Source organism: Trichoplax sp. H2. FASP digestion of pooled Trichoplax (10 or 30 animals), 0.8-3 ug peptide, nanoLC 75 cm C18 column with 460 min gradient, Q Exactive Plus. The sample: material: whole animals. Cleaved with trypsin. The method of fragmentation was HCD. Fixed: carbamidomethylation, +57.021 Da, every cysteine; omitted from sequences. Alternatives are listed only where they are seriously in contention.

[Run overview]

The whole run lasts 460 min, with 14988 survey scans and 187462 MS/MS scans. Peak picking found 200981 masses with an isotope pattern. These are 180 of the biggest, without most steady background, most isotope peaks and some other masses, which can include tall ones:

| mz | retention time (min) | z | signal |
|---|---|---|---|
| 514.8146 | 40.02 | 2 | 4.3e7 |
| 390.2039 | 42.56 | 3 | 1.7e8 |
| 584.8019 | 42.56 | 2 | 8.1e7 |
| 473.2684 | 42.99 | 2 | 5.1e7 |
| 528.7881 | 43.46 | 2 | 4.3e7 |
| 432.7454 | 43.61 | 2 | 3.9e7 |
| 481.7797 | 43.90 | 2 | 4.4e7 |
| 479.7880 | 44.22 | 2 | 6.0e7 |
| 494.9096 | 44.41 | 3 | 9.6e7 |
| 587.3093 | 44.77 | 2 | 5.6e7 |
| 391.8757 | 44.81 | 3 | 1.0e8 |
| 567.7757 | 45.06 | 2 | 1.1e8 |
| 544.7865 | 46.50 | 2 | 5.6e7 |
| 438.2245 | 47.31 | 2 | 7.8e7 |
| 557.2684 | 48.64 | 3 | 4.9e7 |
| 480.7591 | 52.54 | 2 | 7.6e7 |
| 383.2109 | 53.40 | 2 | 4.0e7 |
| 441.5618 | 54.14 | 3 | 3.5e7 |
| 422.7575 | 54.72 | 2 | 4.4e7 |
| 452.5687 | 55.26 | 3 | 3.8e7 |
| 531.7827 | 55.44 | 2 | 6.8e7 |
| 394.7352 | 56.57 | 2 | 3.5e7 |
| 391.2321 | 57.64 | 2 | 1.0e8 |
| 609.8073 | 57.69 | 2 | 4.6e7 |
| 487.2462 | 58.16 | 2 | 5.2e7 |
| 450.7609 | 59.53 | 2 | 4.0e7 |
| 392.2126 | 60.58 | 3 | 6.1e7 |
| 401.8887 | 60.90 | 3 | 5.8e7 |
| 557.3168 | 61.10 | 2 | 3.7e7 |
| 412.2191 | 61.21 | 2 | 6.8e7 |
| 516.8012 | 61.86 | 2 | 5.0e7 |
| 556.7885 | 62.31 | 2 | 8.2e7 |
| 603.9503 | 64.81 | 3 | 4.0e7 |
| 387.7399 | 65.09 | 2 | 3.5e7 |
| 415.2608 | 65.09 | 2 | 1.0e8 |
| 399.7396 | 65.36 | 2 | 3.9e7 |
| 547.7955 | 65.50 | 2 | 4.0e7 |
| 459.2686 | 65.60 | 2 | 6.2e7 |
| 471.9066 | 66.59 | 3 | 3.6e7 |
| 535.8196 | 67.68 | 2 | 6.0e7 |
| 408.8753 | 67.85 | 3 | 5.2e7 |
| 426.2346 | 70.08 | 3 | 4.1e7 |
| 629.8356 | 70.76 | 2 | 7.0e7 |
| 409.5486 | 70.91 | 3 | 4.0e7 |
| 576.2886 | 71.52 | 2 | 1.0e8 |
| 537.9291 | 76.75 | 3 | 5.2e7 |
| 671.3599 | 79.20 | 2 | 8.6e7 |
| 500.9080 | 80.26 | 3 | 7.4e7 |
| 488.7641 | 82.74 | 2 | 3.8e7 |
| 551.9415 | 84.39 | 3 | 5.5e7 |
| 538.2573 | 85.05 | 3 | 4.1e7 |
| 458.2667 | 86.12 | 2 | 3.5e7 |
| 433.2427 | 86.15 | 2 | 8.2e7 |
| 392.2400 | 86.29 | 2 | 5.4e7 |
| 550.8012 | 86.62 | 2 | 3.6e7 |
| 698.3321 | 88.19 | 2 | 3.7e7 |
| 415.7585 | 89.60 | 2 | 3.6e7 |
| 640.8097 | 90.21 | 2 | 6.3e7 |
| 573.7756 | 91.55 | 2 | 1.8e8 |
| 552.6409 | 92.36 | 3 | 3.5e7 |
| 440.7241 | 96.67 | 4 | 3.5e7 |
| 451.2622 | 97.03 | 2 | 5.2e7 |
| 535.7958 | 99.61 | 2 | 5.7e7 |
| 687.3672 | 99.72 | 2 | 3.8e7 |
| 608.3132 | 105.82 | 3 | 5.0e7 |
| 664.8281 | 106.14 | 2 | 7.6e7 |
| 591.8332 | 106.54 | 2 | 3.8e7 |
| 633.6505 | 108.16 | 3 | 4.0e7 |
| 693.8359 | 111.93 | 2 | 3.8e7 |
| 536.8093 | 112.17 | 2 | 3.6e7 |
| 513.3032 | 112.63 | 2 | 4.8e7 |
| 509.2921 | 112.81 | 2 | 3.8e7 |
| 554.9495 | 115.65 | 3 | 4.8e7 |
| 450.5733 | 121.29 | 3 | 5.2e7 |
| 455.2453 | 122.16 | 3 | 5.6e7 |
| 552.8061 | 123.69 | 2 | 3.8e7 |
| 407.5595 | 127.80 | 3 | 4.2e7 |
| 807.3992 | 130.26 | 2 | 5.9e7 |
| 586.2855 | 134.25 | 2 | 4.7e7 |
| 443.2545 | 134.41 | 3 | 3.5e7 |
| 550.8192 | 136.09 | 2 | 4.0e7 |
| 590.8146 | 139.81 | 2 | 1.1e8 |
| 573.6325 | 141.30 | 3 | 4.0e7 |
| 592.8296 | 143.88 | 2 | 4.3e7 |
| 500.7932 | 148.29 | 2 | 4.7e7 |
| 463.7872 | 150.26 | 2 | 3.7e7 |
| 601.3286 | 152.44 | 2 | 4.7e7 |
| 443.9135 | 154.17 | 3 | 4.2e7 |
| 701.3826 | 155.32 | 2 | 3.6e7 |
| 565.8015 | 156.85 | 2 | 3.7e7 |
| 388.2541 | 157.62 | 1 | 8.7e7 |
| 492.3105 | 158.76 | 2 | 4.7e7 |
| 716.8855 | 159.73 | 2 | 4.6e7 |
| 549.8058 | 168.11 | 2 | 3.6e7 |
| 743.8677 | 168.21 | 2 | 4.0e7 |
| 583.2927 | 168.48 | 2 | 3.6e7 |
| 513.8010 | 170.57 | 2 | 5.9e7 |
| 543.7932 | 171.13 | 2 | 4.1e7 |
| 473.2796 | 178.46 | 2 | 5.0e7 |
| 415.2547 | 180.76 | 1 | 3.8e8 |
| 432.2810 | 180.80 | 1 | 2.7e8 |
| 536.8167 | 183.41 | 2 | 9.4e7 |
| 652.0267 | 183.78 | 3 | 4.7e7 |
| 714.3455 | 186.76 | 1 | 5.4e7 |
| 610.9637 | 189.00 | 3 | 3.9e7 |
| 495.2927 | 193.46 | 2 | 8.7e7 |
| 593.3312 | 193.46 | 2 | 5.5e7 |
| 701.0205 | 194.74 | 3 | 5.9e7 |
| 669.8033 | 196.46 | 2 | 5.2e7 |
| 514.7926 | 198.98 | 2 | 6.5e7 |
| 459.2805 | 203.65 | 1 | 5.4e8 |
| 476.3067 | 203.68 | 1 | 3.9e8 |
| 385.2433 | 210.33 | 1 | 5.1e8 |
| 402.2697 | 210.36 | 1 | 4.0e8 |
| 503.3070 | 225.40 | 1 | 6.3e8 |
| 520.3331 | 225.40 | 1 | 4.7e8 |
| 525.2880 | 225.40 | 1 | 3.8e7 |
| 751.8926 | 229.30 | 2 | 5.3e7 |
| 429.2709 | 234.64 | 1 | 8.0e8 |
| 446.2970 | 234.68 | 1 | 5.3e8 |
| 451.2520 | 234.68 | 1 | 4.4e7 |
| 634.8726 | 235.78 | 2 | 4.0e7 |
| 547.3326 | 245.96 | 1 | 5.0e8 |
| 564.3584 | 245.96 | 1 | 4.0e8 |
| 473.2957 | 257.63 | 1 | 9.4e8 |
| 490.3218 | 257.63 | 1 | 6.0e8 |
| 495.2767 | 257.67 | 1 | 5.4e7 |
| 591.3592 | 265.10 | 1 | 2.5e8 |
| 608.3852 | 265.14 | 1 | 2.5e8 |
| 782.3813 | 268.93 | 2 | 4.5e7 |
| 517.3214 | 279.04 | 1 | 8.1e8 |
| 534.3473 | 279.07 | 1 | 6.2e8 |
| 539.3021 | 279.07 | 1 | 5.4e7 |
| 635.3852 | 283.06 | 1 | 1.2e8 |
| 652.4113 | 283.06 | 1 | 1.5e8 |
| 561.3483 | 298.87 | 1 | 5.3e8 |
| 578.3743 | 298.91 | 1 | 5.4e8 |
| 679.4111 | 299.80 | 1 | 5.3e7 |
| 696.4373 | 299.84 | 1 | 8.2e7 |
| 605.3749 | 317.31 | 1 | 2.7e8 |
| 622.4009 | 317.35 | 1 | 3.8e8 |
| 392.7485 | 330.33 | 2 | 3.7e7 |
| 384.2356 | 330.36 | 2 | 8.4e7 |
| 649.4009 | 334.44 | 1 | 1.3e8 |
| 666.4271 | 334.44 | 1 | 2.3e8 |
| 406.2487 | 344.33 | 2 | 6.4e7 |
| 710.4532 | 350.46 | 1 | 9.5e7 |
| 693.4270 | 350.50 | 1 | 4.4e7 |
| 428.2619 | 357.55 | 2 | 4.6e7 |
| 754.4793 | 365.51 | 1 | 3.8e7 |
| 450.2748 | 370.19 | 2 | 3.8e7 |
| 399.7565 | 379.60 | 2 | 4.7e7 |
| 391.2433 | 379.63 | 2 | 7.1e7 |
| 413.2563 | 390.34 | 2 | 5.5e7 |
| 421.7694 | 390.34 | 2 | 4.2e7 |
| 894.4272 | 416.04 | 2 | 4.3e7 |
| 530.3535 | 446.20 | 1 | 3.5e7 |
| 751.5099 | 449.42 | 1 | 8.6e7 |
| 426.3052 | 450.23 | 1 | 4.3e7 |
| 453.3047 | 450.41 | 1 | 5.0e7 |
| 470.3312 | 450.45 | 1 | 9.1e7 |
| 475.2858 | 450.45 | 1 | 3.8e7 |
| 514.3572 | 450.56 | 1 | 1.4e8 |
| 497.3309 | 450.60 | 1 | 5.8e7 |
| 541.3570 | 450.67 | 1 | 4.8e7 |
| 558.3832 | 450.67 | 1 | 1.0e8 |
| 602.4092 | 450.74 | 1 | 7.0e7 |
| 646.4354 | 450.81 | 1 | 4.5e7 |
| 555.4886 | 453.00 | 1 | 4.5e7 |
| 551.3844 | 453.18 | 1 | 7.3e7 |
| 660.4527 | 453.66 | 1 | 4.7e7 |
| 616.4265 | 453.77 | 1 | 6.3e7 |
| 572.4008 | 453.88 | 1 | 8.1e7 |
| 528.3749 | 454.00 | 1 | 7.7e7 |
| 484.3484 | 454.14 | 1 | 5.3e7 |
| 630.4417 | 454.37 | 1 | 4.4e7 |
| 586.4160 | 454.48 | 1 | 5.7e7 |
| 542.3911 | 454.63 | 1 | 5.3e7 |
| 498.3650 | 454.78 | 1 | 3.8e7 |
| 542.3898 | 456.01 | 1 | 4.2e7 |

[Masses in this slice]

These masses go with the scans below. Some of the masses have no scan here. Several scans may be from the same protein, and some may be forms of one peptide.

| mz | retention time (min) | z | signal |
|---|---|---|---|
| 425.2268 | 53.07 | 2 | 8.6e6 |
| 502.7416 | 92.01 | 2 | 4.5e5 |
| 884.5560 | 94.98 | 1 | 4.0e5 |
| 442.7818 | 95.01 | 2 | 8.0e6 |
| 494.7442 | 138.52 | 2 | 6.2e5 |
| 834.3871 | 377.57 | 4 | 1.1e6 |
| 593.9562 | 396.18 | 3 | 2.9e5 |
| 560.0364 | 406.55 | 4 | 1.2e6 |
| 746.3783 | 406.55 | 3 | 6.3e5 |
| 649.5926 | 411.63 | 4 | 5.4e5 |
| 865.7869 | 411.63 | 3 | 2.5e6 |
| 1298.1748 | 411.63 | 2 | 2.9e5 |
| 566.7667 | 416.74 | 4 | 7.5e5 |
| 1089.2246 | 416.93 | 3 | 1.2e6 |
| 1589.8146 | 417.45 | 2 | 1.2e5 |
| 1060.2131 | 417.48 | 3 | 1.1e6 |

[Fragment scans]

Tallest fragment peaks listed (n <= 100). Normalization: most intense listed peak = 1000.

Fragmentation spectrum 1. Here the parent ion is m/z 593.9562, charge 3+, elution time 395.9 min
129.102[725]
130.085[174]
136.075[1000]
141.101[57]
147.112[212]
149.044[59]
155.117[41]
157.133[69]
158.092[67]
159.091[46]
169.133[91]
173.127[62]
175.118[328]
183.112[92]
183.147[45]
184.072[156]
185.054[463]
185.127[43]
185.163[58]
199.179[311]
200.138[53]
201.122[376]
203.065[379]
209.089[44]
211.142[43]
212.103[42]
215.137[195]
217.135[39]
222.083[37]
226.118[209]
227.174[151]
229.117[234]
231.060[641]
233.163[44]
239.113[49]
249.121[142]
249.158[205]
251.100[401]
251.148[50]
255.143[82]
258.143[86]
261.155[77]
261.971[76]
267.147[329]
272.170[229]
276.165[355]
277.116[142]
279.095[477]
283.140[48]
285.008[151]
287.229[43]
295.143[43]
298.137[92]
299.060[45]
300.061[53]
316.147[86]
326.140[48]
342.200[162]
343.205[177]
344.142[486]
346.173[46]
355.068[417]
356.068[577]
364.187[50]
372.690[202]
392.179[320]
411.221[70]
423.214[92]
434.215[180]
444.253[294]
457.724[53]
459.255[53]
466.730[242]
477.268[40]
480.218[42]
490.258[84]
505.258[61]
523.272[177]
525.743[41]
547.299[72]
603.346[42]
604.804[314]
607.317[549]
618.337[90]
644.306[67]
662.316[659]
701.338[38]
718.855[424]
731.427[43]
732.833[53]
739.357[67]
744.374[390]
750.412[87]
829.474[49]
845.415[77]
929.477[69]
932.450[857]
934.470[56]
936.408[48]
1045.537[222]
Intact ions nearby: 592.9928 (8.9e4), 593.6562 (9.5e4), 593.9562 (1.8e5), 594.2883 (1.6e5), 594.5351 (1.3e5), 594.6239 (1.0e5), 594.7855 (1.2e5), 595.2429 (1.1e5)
Proposed peptide: DDLLDYISTHYTAPR (very strong, 99%)
Explained peaks:
immonium Y 136.08
y1-NH3 158.09
IS-CO internal 173.13
y1 175.12
IS-H2O internal 183.11
LL-CO internal 199.18
IS internal 201.12
a2 203.07
LL internal 227.17
DL internal 229.12
b2 231.06
TH internal 239.11
DY-CO internal 251.10
y2-NH3 255.14
y2 272.17
DY internal 279.10
a3 316.15
DLL internal 342.20
y3 343.21
b3 344.14
YIS-H2O internal 346.17
YIS internal 364.19
y6²⁺ 372.69
LDY internal 392.18
y7²⁺ 423.21
y4 444.25
y8-H2O²⁺ 457.72
y8²⁺ 466.73
y9²⁺ 523.27
y10²⁺ 604.80
y5 607.32
y11²⁺ 662.32
y12²⁺ 718.86
y6 744.37
y7 845.42
y8 932.45
y9 1045.54

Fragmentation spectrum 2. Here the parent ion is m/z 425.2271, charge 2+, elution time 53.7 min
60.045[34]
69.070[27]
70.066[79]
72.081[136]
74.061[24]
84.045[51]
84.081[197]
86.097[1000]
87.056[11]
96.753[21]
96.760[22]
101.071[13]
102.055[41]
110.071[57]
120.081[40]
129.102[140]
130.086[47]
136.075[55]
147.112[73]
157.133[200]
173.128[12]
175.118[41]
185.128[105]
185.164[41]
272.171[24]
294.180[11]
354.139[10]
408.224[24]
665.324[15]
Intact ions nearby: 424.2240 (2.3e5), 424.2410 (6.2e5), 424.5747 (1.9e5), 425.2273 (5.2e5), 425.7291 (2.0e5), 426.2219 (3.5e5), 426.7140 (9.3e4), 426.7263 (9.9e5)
Proposed peptide: LAEQNFK (weak, 55%)
Explained peaks:
immonium E-H2O 84.05
immonium K-NH3 84.08
immonium L/I 86.10
immonium N 87.06
immonium Q 101.07
immonium E 102.06
immonium F 120.08
y1-H2O 129.10
y1-NH3 130.09
y1 147.11
a2 157.13
b2 185.13
y2 294.18
y3 408.22
y5 665.32

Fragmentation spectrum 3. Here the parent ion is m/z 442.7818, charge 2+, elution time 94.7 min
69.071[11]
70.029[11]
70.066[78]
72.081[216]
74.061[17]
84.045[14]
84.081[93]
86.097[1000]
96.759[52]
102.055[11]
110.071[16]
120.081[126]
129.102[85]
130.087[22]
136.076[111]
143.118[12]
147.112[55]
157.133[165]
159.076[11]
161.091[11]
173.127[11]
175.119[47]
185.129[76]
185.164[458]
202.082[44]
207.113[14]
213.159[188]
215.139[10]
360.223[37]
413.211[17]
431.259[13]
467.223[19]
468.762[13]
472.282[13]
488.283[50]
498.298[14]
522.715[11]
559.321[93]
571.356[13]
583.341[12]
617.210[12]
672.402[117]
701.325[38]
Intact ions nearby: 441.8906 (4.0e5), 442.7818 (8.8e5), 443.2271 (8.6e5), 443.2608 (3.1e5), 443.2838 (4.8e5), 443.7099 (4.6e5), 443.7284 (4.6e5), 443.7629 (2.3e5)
Proposed peptide: IVLAGAGGVK (very strong, 99%)
Explained peaks:
immonium V 72.08
immonium K-NH3 84.08
immonium L/I 86.10
y1-H2O 129.10
y1-NH3 130.09
y1 147.11
LA-CO internal 157.13
LA internal 185.13
a2 185.16
b2 213.16
y4 360.22
y5 431.26
y6 488.28
y7 559.32
y8 672.40

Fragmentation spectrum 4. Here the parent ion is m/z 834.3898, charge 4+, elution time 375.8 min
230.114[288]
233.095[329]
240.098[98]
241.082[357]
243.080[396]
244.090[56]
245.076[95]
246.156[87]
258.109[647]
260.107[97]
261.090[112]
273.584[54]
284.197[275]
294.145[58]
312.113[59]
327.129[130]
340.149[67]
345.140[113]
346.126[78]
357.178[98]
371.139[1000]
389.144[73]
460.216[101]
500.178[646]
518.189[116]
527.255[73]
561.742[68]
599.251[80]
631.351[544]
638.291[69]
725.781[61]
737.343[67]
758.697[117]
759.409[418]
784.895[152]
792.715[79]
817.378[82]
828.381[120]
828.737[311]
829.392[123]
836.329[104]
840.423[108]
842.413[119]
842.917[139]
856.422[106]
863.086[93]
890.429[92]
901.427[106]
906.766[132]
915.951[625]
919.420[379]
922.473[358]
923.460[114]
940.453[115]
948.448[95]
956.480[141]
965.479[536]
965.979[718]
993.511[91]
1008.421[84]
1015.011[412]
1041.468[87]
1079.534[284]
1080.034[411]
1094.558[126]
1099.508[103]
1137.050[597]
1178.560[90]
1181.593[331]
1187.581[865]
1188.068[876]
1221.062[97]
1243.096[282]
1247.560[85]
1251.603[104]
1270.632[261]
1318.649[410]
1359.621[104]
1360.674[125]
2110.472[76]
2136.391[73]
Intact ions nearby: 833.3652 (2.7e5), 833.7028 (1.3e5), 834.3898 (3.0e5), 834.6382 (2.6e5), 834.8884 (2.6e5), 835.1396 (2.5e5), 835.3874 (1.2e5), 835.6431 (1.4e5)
Proposed peptide: EMQEVDTQTDEVVFDHLHSTAYQGTNLAR (very strong, 99%)
Explained peaks:
TQ internal 230.11
a2 233.10
QE-H2O internal 240.10
b2-H2O 243.08
DE internal 245.08
y2 246.16
QE internal 258.11
MQ internal 260.11
b2 261.09
DTQ-H2O internal 327.13
DTQ internal 345.14
TDE internal 346.13
QEV internal 357.18
b3-H2O 371.14
b3 389.14
b4-H2O 500.18
b4 518.19
b5-H2O 599.25
y6 631.35
y7 759.41
y14²⁺ 784.90
y15²⁺ 842.41
y15²⁺ M+1 842.92
y24³⁺ 906.77
y16²⁺ 915.95
y8 922.47
y17-H2O²⁺ 956.48
y17²⁺ 965.48
y17²⁺ M+1 965.98
y9 993.51
y18²⁺ 1015.01
y19²⁺ 1079.53
y19²⁺ M+1 1080.03
y10 1094.56
y20²⁺ 1137.05
y21-H2O²⁺ 1178.56
y11 1181.59
y21²⁺ 1187.58
y22-NH3²⁺ 1243.10
y22²⁺ 1251.60
y12 1318.65

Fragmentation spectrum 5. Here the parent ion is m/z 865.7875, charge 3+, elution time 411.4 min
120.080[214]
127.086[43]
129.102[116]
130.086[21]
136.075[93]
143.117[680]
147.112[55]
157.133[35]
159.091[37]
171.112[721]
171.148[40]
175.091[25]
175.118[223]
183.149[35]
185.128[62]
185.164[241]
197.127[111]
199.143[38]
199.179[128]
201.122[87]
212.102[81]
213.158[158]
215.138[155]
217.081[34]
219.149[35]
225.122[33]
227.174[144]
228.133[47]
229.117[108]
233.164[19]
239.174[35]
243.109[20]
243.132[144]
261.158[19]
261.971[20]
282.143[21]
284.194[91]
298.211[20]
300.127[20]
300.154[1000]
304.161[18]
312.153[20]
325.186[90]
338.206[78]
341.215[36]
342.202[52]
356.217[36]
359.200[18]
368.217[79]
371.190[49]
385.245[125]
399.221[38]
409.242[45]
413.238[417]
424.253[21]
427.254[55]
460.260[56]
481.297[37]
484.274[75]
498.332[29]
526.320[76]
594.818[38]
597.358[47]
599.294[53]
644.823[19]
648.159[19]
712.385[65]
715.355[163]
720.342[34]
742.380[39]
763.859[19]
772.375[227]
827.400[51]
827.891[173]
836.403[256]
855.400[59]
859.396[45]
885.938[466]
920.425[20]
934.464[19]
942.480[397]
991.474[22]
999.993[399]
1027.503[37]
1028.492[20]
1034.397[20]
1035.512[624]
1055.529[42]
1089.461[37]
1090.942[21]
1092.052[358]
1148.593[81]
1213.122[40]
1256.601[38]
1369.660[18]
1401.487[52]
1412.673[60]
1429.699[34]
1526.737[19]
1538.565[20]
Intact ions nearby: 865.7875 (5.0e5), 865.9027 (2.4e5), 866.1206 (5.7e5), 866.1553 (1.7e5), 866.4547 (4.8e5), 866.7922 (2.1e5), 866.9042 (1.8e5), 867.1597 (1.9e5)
Proposed peptide: AVEILADIVQNPLLGEAEMERER (very strong, 99%)
Explained peaks:
a2 143.12
LA-CO internal 157.13
b2 171.11
y1 175.12
LA internal 185.13
IV-CO internal 185.16
IL-CO internal 199.18
VE-CO internal 201.12
NP internal 212.10
IV internal 213.16
EI-CO internal 215.14
EI-H2O internal 225.12
IL internal 227.17
VQ internal 228.13
VE internal 229.12
QN internal 243.11
EI internal 243.13
b3-H2O 282.14
LLG internal 284.19
ILA internal 298.21
b3 300.15
y2 304.16
NPL internal 325.19
EIL-H2O internal 338.21
IVQ internal 341.22
VEI internal 342.20
EIL internal 356.22
LGEA internal 371.19
a4 385.25
ADIV internal 399.22
b4 413.24
EILA internal 427.25
y3 460.26
b5 526.32
b6 597.36
b7 712.39
y12²⁺ 715.36
y5 720.34
y13-NH3²⁺ 763.86
y13²⁺ 772.38
y14-H2O²⁺ 827.40
y14-NH3²⁺ 827.89
y14²⁺ 836.40
y15²⁺ 885.94
y7 920.43
y16²⁺ 942.48
y17-NH3²⁺ 991.47
y17²⁺ 999.99
y18²⁺ 1035.51
y9-NH3 1089.46
y19²⁺ 1092.05
y20²⁺ 1148.59
y21²⁺ 1213.12
y12-NH3 1412.67
y12 1429.70

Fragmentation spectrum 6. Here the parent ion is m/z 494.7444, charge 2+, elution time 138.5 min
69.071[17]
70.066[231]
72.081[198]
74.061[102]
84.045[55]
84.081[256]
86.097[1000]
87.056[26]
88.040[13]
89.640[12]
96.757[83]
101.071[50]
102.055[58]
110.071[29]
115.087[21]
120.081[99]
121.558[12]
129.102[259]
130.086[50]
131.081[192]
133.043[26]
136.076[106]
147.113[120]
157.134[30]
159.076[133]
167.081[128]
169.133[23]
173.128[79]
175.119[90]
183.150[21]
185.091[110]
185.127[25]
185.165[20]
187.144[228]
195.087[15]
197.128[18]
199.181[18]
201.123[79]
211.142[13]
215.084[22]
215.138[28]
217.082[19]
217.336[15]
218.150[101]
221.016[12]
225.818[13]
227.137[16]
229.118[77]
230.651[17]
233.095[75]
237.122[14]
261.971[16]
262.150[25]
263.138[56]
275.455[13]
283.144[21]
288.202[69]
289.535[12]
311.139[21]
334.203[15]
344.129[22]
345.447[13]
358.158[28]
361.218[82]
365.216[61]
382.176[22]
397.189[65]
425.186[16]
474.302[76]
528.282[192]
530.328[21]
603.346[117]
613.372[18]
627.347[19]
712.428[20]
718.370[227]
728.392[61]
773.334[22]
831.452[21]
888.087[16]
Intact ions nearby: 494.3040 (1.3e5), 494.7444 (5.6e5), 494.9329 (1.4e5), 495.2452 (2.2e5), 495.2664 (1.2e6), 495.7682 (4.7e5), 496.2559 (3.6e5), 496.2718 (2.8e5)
Proposed peptide: EMTVYFAK (very strong, 99%)
Explained peaks:
immonium V 72.08
immonium T 74.06
immonium E-H2O 84.05
immonium K-NH3 84.08
a1 102.06
immonium F 120.08
y1-H2O 129.10
y1-NH3 130.09
immonium Y 136.08
y1 147.11
y2-NH3 201.12
y2 218.15
a2 233.10
b3-H2O 344.13
y3 365.22
YFA internal 382.18
y4 528.28
y5 627.35
y6 728.39
Probably co-isolated: SAIDEIVSR (2+, m/z 495.27): b2 159.08, y1 175.12, y2 262.15, y3 361.22, y4 474.30, y5 603.35, y6 718.37, y7 831.45

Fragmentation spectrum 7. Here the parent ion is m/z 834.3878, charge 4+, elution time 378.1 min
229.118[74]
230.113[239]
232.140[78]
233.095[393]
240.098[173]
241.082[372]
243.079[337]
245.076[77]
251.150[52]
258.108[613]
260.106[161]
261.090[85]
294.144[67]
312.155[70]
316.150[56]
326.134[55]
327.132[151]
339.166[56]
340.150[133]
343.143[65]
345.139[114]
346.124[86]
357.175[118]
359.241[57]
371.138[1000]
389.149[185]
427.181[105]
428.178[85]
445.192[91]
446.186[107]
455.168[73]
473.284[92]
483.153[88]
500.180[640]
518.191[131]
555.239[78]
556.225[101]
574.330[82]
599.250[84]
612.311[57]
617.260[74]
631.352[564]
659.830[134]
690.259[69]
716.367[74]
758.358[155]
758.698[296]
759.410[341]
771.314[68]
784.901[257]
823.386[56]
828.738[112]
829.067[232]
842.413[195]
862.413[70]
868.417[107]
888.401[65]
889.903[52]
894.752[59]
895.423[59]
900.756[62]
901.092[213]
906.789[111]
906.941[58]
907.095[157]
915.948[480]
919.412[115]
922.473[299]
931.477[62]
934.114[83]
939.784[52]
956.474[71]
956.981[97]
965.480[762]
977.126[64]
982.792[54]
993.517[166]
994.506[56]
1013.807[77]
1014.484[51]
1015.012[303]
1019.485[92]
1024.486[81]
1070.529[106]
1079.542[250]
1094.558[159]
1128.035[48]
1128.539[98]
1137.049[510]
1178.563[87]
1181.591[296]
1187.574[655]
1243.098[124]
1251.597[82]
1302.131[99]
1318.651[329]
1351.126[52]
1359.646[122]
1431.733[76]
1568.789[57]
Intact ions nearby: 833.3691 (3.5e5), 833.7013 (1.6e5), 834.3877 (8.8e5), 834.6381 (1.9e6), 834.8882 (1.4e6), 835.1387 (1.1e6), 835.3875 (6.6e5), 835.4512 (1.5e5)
The same precursor as scan 4, but 2 min later. Shared peaks include that scan's y15²⁺, y16²⁺, y17²⁺, y18²⁺, y19²⁺, y20²⁺, y21²⁺ and y22²⁺.
Proposed peptide: EMQEVDTQTDEVVFDHLHSTAYQGTNLAR (very strong, 99%)
Explained peaks:
EV internal 229.12
TQ internal 230.11
a2 233.10
QE-H2O internal 240.10
b2-H2O 243.08
DE internal 245.08
HL internal 251.15
QE internal 258.11
MQ internal 260.11
b2 261.09
VDT internal 316.15
DTQ-H2O internal 327.13
QEV-H2O internal 339.17
DTQ internal 345.14
TDE internal 346.12
QEV internal 357.18
y3 359.24
b3-H2O 371.14
b3 389.15
EVDT internal 445.19
DTQT internal 446.19
y4 473.28
b4-H2O 500.18
b4 518.19
y5 574.33
b5-H2O 599.25
b5 617.26
y6 631.35
y12²⁺ 659.83
y13²⁺ 716.37
y7 759.41
y14²⁺ 784.90
y15²⁺ 842.41
y23³⁺ 868.42
y16-H2O²⁺ 906.94
y16²⁺ 915.95
y8 922.47
y25³⁺ 939.78
y17-H2O²⁺ 956.47
y17-H2O²⁺ M+1 956.98
y17²⁺ 965.48
y26³⁺ 982.79
y9 993.52
y18²⁺ 1015.01
y19-H2O²⁺ 1070.53
y19²⁺ 1079.54
y10 1094.56
y20-H2O²⁺ 1128.04
y20-NH3²⁺ 1128.54
y20²⁺ 1137.05
y21-H2O²⁺ 1178.56
y11 1181.59
y21²⁺ 1187.57
y22-NH3²⁺ 1243.10
y22²⁺ 1251.60
y23²⁺ 1302.13
y12 1318.65
y24-NH3²⁺ 1351.13
y24²⁺ 1359.65
y13 1431.73
y14 1568.79

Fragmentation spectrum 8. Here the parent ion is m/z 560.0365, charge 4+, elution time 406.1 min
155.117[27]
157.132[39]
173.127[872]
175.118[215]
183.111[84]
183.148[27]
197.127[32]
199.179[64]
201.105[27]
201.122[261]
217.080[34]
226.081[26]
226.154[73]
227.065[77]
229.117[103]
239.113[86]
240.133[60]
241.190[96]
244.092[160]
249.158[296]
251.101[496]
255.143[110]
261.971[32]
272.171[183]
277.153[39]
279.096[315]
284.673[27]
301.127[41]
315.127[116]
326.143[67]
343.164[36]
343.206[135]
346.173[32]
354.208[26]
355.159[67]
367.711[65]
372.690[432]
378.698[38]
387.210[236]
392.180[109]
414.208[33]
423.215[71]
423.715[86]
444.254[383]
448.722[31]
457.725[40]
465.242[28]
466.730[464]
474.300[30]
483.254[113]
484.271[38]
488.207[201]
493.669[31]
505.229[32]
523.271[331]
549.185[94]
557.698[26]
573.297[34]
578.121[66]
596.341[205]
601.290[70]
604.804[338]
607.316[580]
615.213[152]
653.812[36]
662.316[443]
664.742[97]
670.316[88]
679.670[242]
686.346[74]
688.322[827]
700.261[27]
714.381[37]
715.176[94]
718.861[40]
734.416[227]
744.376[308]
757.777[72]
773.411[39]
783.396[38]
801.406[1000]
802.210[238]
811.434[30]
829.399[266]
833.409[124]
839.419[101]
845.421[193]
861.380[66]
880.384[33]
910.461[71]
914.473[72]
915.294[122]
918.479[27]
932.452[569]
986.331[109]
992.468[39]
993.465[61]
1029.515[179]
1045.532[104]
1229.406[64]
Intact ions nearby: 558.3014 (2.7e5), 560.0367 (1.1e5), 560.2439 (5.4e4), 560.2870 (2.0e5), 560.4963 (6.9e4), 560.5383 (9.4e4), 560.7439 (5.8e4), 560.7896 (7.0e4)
Compared with scan 1, this peptide measures about 457.27 Da heavier. Shared peaks include scan 1's y7²⁺, y8, y8²⁺, y9, y9²⁺, y10²⁺, y11²⁺ and y12²⁺. Shifted by that mass: scan 1's b2 to 688.32 (b6 here), b3 to 801.41 (b7 here).
Proposed peptide: SITRDDLLDYISTHYTAPR (very strong, 99%)
Explained peaks:
a2 173.13
y1 175.12
b2-H2O 183.11
b2 201.12
DL internal 229.12
TH internal 239.11
YI-CO internal 249.16
DY-CO internal 251.10
y2-NH3 255.14
y2 272.17
YI internal 277.15
DY internal 279.10
HY internal 301.13
STH internal 326.14
y3 343.21
y6²⁺ 372.69
LDY internal 392.18
y7-H2O²⁺ 414.21
y7²⁺ 423.22
y4 444.25
y8-H2O²⁺ 457.73
y8²⁺ 466.73
TRDD internal 488.21
y9²⁺ 523.27
b5 573.30
y10²⁺ 604.80
y5 607.32
y11²⁺ 662.32
b6-H2O 670.32
y17³⁺ 679.67
b6 688.32
y12²⁺ 718.86
y6 744.38
a7 773.41
b7-H2O 783.40
b7 801.41
y7 845.42
y8 932.45
b9 1029.52
y9 1045.53

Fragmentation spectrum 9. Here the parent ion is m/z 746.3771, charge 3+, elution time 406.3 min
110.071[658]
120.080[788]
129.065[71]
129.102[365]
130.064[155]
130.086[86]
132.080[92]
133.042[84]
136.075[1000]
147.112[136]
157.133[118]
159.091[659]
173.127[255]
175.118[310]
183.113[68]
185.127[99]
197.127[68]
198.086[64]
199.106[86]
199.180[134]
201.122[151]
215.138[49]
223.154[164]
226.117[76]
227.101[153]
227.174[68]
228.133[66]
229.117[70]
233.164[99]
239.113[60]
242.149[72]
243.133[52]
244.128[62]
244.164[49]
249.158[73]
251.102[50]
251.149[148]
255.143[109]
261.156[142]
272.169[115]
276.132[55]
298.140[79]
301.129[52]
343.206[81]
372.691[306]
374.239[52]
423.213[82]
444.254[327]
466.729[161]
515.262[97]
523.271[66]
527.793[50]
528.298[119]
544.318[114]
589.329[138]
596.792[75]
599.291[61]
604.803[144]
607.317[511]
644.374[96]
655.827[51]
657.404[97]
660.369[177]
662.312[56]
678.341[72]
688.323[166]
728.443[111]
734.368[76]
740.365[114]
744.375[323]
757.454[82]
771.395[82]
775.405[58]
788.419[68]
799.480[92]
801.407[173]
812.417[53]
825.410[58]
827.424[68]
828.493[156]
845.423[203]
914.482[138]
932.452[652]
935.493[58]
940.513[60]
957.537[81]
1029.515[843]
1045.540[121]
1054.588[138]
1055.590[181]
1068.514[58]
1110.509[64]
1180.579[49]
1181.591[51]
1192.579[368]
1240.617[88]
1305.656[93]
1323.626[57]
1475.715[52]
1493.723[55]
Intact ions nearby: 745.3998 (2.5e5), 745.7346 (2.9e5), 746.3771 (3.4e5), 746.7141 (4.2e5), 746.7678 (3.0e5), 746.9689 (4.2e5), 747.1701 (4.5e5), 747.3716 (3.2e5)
The same neutral mass as scan 8, at another charge and at about the same time. Shared peaks include scan 8's y7, y7²⁺, y8, y8²⁺, y9, y9²⁺, y10²⁺ and y11²⁺.
Proposed peptide: SITRDDLLDYISTHYTAPR (very strong, 99%)
Explained peaks:
immonium H 110.07
immonium Y 136.08
a2 173.13
y1 175.12
b2-H2O 183.11
IT-H2O internal 197.13
LL-CO internal 199.18
b2 201.12
IT internal 215.14
LL internal 227.17
DL internal 229.12
TH internal 239.11
y2-NH3 255.14
y2 272.17
HY internal 301.13
y3 343.21
y6²⁺ 372.69
y7²⁺ 423.21
y4 444.25
y8²⁺ 466.73
b9²⁺ 515.26
y9²⁺ 523.27
b10²⁺ 596.79
y10²⁺ 604.80
y5 607.32
y11²⁺ 662.31
b6 688.32
p-H2O³⁺ 740.37
y6 744.38
y13²⁺ 775.41
b7 801.41
y7 845.42
b8 914.48
y8 932.45
b9 1029.52
y9 1045.54
b10 1192.58
b11 1305.66
y11 1323.63

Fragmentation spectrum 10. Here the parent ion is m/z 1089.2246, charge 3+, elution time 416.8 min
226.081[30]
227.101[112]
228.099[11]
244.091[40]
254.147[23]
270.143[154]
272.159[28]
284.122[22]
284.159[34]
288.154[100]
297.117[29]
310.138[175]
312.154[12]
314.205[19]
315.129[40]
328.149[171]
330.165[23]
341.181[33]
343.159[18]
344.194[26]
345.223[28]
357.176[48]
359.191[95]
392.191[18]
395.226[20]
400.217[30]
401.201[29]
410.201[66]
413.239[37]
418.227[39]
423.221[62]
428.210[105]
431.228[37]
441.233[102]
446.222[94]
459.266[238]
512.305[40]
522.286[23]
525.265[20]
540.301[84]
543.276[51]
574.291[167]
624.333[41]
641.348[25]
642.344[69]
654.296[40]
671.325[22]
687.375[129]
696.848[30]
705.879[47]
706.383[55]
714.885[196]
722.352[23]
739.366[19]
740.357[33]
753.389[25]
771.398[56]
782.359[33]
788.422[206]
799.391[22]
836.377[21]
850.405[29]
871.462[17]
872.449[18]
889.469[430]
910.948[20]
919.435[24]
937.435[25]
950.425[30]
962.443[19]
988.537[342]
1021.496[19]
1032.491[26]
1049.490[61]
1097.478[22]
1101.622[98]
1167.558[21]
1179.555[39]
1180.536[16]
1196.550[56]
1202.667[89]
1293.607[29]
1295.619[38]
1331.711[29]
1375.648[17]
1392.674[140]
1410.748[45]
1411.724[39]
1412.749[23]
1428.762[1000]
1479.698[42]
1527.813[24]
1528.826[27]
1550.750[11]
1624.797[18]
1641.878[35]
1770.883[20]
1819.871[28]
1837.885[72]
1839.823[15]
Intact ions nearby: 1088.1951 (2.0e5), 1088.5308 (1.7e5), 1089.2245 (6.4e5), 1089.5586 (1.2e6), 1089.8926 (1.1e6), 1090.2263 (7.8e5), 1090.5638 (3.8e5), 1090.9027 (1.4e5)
Proposed peptide: SSIASPVFSYQQSLENVPETLVTTIDNGLR (very strong, 99%)
Explained peaks:
EN-H2O internal 226.08
PE internal 227.10
EN internal 244.09
SIA-H2O internal 254.15
b3-H2O 270.14
SIA internal 272.16
SPV internal 284.16
b3 288.15
PET-H2O internal 310.14
SLE-H2O internal 312.15
TLV internal 314.21
PET internal 328.15
SLE internal 330.17
b4-H2O 341.18
ENV internal 343.16
y6²⁺ 344.19
y3 345.22
LEN internal 357.18
b4 359.19
a5 418.23
b5-H2O 428.21
SPVF internal 431.23
PETL internal 441.23
b5 446.22
y4 459.27
b6-H2O 525.27
PETLV internal 540.30
b6 543.28
y5 574.29
b7-H2O 624.33
PETLVT internal 641.35
b7 642.34
y6 687.38
y13-H2O²⁺ 705.88
y13-H2O²⁺ M+1 706.38
y13²⁺ 714.89
PVFSYQ internal 722.35
b8-H2O 771.40
y7 788.42
y8-H2O 871.46
y8-NH3 872.45
y8 889.47
y9 988.54
b10-H2O 1021.50
y10 1101.62
b11 1167.56
y11 1202.67
b12 1295.62
y12 1331.71
y13-NH3 1411.72
y13 1428.76
y15 1641.88
b17-H2O 1819.87
b17 1837.89

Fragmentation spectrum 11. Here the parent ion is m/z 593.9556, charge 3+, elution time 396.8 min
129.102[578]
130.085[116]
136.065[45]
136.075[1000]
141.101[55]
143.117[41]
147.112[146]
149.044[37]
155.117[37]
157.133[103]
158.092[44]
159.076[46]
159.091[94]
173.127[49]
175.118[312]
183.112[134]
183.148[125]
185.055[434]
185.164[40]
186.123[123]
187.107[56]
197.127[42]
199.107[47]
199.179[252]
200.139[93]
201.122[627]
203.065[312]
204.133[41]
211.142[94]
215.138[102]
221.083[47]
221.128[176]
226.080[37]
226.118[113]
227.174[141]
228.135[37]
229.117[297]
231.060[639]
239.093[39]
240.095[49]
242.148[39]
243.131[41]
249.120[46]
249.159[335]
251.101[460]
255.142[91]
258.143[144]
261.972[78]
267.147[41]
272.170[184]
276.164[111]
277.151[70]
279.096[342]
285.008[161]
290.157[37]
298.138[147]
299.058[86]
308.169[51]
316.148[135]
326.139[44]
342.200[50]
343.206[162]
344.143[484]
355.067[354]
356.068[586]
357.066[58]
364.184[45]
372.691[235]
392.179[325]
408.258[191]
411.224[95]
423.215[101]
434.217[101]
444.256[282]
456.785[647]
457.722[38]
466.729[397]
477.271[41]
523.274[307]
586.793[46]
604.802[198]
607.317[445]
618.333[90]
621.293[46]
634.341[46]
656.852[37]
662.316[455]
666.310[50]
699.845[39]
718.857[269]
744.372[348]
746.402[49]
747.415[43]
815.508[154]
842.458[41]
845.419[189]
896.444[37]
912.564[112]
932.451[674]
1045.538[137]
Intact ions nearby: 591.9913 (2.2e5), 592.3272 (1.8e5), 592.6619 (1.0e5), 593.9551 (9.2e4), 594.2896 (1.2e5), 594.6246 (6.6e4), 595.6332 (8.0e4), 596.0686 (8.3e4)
Same precursor as scan 1. The peaks in common include scan 1's y7²⁺, y8, y8²⁺, y9, y9²⁺, y10²⁺, y11²⁺ and y12²⁺.
Proposed peptide: DDLLDYISTHYTAPR (very strong, 99%)
Explained peaks:
immonium Y 136.08
y1-NH3 158.09
IS-CO internal 173.13
y1 175.12
IS-H2O internal 183.11
LL-CO internal 199.18
IS internal 201.12
a2 203.07
LL internal 227.17
DL internal 229.12
b2 231.06
YI-CO internal 249.16
DY-CO internal 251.10
y2-NH3 255.14
y2 272.17
YI internal 277.15
DY internal 279.10
a3 316.15
DLL internal 342.20
y3 343.21
b3 344.14
YIS internal 364.18
y6²⁺ 372.69
LDY internal 392.18
y7²⁺ 423.22
y4 444.26
y8-H2O²⁺ 457.72
y8²⁺ 466.73
y9²⁺ 523.27
y10²⁺ 604.80
y5 607.32
y11²⁺ 662.32
y12²⁺ 718.86
y6 744.37
y7 845.42
y8 932.45
y9 1045.54

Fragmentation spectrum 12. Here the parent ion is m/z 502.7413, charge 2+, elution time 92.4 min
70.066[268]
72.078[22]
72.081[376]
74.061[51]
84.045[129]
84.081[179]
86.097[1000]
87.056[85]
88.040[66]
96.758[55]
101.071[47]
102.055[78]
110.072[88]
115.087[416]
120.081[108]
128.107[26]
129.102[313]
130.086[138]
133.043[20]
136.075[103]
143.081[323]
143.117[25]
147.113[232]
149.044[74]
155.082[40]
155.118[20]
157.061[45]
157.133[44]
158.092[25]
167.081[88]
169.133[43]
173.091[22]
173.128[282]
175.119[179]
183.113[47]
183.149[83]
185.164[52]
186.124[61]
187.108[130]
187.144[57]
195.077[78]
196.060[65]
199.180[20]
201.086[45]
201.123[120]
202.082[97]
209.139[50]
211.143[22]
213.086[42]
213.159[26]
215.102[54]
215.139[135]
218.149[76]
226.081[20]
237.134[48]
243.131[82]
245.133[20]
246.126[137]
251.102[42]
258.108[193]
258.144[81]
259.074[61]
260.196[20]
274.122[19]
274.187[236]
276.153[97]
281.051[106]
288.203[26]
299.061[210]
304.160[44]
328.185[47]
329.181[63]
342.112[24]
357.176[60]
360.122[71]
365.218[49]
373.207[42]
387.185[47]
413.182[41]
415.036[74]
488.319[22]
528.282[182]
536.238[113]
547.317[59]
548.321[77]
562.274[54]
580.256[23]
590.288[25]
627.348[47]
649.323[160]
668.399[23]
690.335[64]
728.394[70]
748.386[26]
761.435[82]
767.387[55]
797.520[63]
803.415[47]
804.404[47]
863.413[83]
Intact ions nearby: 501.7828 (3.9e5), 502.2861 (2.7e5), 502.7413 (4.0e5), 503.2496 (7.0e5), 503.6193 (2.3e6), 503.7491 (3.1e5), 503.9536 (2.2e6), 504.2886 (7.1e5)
Relative to scan 6, this peptide measures about 15.99 Da heavier. The peaks in common include scan 6's y1, y2, y3, y4, y5 and y6.
Proposed peptide: EM(ox)TVYFAK (very strong, 99%)
Explained peaks:
immonium V 72.08
immonium T 74.06
immonium E-H2O 84.05
immonium K-NH3 84.08
a1 102.06
immonium F 120.08
y1-H2O 129.10
y1-NH3 130.09
immonium Y 136.08
y1 147.11
y2-NH3 201.12
b2-CH4SO 213.09
y2 218.15
b2-H2O 259.07
b3-H2O 360.12
y3 365.22
y4 528.28
y5 627.35
y6 728.39
Probably co-isolated: AADVLMEEK (2+, m/z 503.25): b2 143.08, b3 258.11, y2 276.15, b4 357.18, y4 536.24, y5 649.32, y6 748.39, y7 863.41

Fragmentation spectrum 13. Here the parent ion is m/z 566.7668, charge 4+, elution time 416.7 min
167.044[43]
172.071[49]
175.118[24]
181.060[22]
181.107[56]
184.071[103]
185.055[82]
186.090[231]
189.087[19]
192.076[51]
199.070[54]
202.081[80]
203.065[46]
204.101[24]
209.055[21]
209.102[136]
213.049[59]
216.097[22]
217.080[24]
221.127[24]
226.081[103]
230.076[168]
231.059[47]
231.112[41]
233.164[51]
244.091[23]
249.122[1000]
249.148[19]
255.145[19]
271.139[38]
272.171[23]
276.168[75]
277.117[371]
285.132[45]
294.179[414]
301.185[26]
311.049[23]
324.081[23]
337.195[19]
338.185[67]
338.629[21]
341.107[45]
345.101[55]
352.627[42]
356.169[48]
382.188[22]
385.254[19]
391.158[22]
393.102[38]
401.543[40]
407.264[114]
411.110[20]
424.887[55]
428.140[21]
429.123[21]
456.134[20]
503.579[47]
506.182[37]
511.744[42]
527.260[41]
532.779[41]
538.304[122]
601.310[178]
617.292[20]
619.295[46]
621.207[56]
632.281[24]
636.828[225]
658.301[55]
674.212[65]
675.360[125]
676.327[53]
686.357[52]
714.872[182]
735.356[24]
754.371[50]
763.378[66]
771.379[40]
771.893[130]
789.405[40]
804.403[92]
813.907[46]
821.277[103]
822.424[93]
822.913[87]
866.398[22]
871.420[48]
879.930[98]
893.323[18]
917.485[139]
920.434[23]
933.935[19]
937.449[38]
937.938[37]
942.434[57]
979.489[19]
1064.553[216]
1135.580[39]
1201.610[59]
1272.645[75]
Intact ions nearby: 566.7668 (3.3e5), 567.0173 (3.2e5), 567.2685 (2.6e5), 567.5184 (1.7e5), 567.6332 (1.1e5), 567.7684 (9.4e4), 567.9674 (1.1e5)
Proposed peptide: FENDDTNGVAHFLEHMIFK (very strong, 99%)
Explained peaks:
NG internal 172.07
AH-CO internal 181.11
DT-CO internal 189.09
DT-H2O internal 199.07
ND-CO internal 202.08
DD-CO internal 203.07
AH internal 209.10
TN internal 216.10
DT internal 217.08
EN-H2O internal 226.08
ND internal 230.08
DD internal 231.06
EN internal 244.09
a2 249.12
NGV internal 271.14
y2-H2O 276.17
b2 277.12
HF internal 285.13
y2 294.18
y5²⁺ 338.19
NDD internal 345.10
AHF internal 356.17
HMI internal 382.19
b3 391.16
y3 407.26
y10³⁺ 424.89
b4 506.18
HFLE internal 527.26
y8²⁺ 532.78
y4 538.30
y9²⁺ 601.31
b5 621.21
y10²⁺ 636.83
y5 675.36
y11²⁺ 686.36
y12²⁺ 714.87
y13-NH3²⁺ 763.38
y13²⁺ 771.89
y6 804.40
y14-NH3²⁺ 813.91
y14²⁺ 822.42
y15-NH3²⁺ 871.42
y15²⁺ 879.93
b8 893.32
y7 917.49
y16²⁺ 937.45
y8 1064.55
y9 1201.61
y10 1272.65

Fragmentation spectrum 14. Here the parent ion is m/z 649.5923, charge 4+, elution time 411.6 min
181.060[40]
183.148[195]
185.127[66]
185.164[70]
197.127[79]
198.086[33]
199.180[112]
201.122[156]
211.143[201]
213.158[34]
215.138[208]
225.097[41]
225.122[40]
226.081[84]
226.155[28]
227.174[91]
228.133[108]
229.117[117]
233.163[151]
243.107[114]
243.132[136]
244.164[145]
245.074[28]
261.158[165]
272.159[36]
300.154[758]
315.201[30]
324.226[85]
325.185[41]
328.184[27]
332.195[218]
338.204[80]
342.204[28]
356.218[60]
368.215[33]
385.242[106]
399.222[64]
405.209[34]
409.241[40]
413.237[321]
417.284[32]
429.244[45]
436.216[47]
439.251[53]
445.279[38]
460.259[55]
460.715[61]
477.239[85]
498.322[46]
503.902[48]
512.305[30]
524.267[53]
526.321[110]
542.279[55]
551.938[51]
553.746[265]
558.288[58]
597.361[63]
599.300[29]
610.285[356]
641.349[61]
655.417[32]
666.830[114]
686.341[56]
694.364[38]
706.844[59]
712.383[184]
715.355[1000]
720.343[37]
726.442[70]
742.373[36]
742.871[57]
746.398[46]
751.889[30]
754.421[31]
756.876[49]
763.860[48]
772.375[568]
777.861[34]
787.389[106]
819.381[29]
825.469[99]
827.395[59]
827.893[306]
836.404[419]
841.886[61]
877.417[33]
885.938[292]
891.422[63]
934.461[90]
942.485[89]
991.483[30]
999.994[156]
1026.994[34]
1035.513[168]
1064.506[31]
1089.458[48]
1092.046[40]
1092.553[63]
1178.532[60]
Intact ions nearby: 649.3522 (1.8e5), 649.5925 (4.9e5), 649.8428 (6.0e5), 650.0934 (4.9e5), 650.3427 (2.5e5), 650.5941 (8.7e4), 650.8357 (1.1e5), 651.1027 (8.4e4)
The same neutral mass as scan 5, in a different charge state and at about the same time. The peaks in common include scan 5's y12²⁺, y13²⁺, y14²⁺, y15²⁺, y16²⁺, y17²⁺, y18²⁺ and y19²⁺.
Proposed peptide: AVEILADIVQNPLLGEAEMERER (very strong, 99%)
Explained peaks:
PL-CO internal 183.15
LA internal 185.13
IV-CO internal 185.16
IL-CO internal 199.18
VE-CO internal 201.12
PL internal 211.14
IV internal 213.16
EI-CO internal 215.14
EI-H2O internal 225.12
IL internal 227.17
VQ internal 228.13
VE internal 229.12
QN internal 243.11
EI internal 243.13
a3 272.16
b3 300.15
PLL internal 324.23
NPL internal 325.19
DIV internal 328.18
EIL-H2O internal 338.20
EIL internal 356.22
a4 385.24
ADIV internal 399.22
b4 413.24
y3 460.26
y7²⁺ 460.72
y12³⁺ 477.24
a5 498.32
b5 526.32
y9²⁺ 553.75
b6 597.36
y10²⁺ 610.29
y11²⁺ 666.83
y12-NH3²⁺ 706.84
b7 712.38
y12²⁺ 715.36
y5 720.34
y13-NH3²⁺ 763.86
y13²⁺ 772.38
b8 825.47
y14-H2O²⁺ 827.40
y14-NH3²⁺ 827.89
y14²⁺ 836.40
y15²⁺ 885.94
y16²⁺ 942.49
y17-NH3²⁺ 991.48
y17²⁺ 999.99
y18-NH3²⁺ 1026.99
y18²⁺ 1035.51
y9-NH3 1089.46
y19²⁺ 1092.05
y19²⁺ M+1 1092.55
Probably co-isolated: IFALPLINEFTQENAPK (3+, m/z 649.02): y2 244.16, b2 261.16, y3 315.20, b3 332.20, y4 429.24, b4 445.28, y5 558.29, b6 655.42, y6 686.34, y7 787.39, y8 934.46

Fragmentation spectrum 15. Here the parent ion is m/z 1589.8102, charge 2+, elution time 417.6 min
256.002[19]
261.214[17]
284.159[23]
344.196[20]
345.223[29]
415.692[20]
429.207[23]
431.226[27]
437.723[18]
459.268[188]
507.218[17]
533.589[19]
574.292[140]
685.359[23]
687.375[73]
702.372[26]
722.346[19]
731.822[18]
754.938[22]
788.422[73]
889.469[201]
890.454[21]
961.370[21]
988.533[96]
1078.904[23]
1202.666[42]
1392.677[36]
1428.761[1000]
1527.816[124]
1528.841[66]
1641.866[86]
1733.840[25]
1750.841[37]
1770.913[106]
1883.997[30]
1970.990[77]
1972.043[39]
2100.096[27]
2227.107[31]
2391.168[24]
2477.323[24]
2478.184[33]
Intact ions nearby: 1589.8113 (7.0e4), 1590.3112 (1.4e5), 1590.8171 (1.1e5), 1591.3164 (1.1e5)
Against scan 10, this peptide measures about 87.05 Da lighter. Shared peaks include scan 10's y5, y6, y7, y8, y9, y11, y13 and y15. Shifted by that mass: scan 10's b17 to 1750.84 (b16 here).
Proposed peptide: SIASPVFSYQQSLENVPETLVTTIDNGLR (very strong, 99%)
Explained peaks:
SPV internal 284.16
PVF internal 344.20
y3 345.22
SPVF internal 431.23
y4 459.27
SYQQ internal 507.22
y5 574.29
y6 687.38
b7 702.37
PVFSYQ internal 722.35
y7 788.42
y8 889.47
y9 988.53
y11 1202.67
y13 1428.76
y14 1527.82
y15 1641.87
b16-NH3 1733.84
b16 1750.84
y16 1770.91
y17 1884.00

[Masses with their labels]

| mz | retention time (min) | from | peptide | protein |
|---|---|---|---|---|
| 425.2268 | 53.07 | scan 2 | LAEQNFK (uncertain) | Mitochondrial-processing peptidase subunit beta (B3RIC4), if the peptide is right |
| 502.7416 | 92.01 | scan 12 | EM(ox)TVYFAK | Mitochondrial-processing peptidase subunit beta (B3RIC4) |
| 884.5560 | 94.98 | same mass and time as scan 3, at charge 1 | IVLAGAGGVK | Mitochondrial-processing peptidase subunit beta (B3RIC4) |
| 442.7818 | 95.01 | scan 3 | IVLAGAGGVK | Mitochondrial-processing peptidase subunit beta (B3RIC4) |
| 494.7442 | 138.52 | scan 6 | EMTVYFAK | Mitochondrial-processing peptidase subunit beta (B3RIC4) |
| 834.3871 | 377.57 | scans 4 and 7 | EMQEVDTQTDEVVFDHLHSTAYQGTNLAR | Mitochondrial-processing peptidase subunit beta (B3RIC4) |
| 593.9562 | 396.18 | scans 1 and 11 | DDLLDYISTHYTAPR | Mitochondrial-processing peptidase subunit beta (B3RIC4) |
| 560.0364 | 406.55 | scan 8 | SITRDDLLDYISTHYTAPR | Mitochondrial-processing peptidase subunit beta (B3RIC4) |
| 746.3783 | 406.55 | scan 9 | SITRDDLLDYISTHYTAPR | Mitochondrial-processing peptidase subunit beta (B3RIC4) |
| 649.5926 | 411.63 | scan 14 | AVEILADIVQNPLLGEAEMERER | Mitochondrial-processing peptidase subunit beta (B3RIC4) |
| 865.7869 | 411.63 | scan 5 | AVEILADIVQNPLLGEAEMERER | Mitochondrial-processing peptidase subunit beta (B3RIC4) |
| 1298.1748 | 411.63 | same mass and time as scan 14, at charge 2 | AVEILADIVQNPLLGEAEMERER | Mitochondrial-processing peptidase subunit beta (B3RIC4) |
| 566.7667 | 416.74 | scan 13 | FENDDTNGVAHFLEHMIFK | Mitochondrial-processing peptidase subunit beta (B3RIC4) |
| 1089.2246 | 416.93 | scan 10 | SSIASPVFSYQQSLENVPETLVTTIDNGLR | Mitochondrial-processing peptidase subunit beta (B3RIC4) |
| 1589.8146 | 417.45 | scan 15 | SIASPVFSYQQSLENVPETLVTTIDNGLR | Mitochondrial-processing peptidase subunit beta (B3RIC4) |
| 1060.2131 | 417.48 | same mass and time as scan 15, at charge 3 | SIASPVFSYQQSLENVPETLVTTIDNGLR | Mitochondrial-processing peptidase subunit beta (B3RIC4) |

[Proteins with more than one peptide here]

- Scans 1, 3, 4, 5, 6, 7, 8, 9, 10, 11, 12, 13, 14 and 15: 9 peptides of Mitochondrial-processing peptidase subunit beta (TRIADDRAFT_63547, B3RIC4, Trichoplax adhaerens). These scans cover residues 24-53, 76-94, 122-129, 138-160, 166-194 and 205-233 of its 473 residues. Scan 2 may belong here too.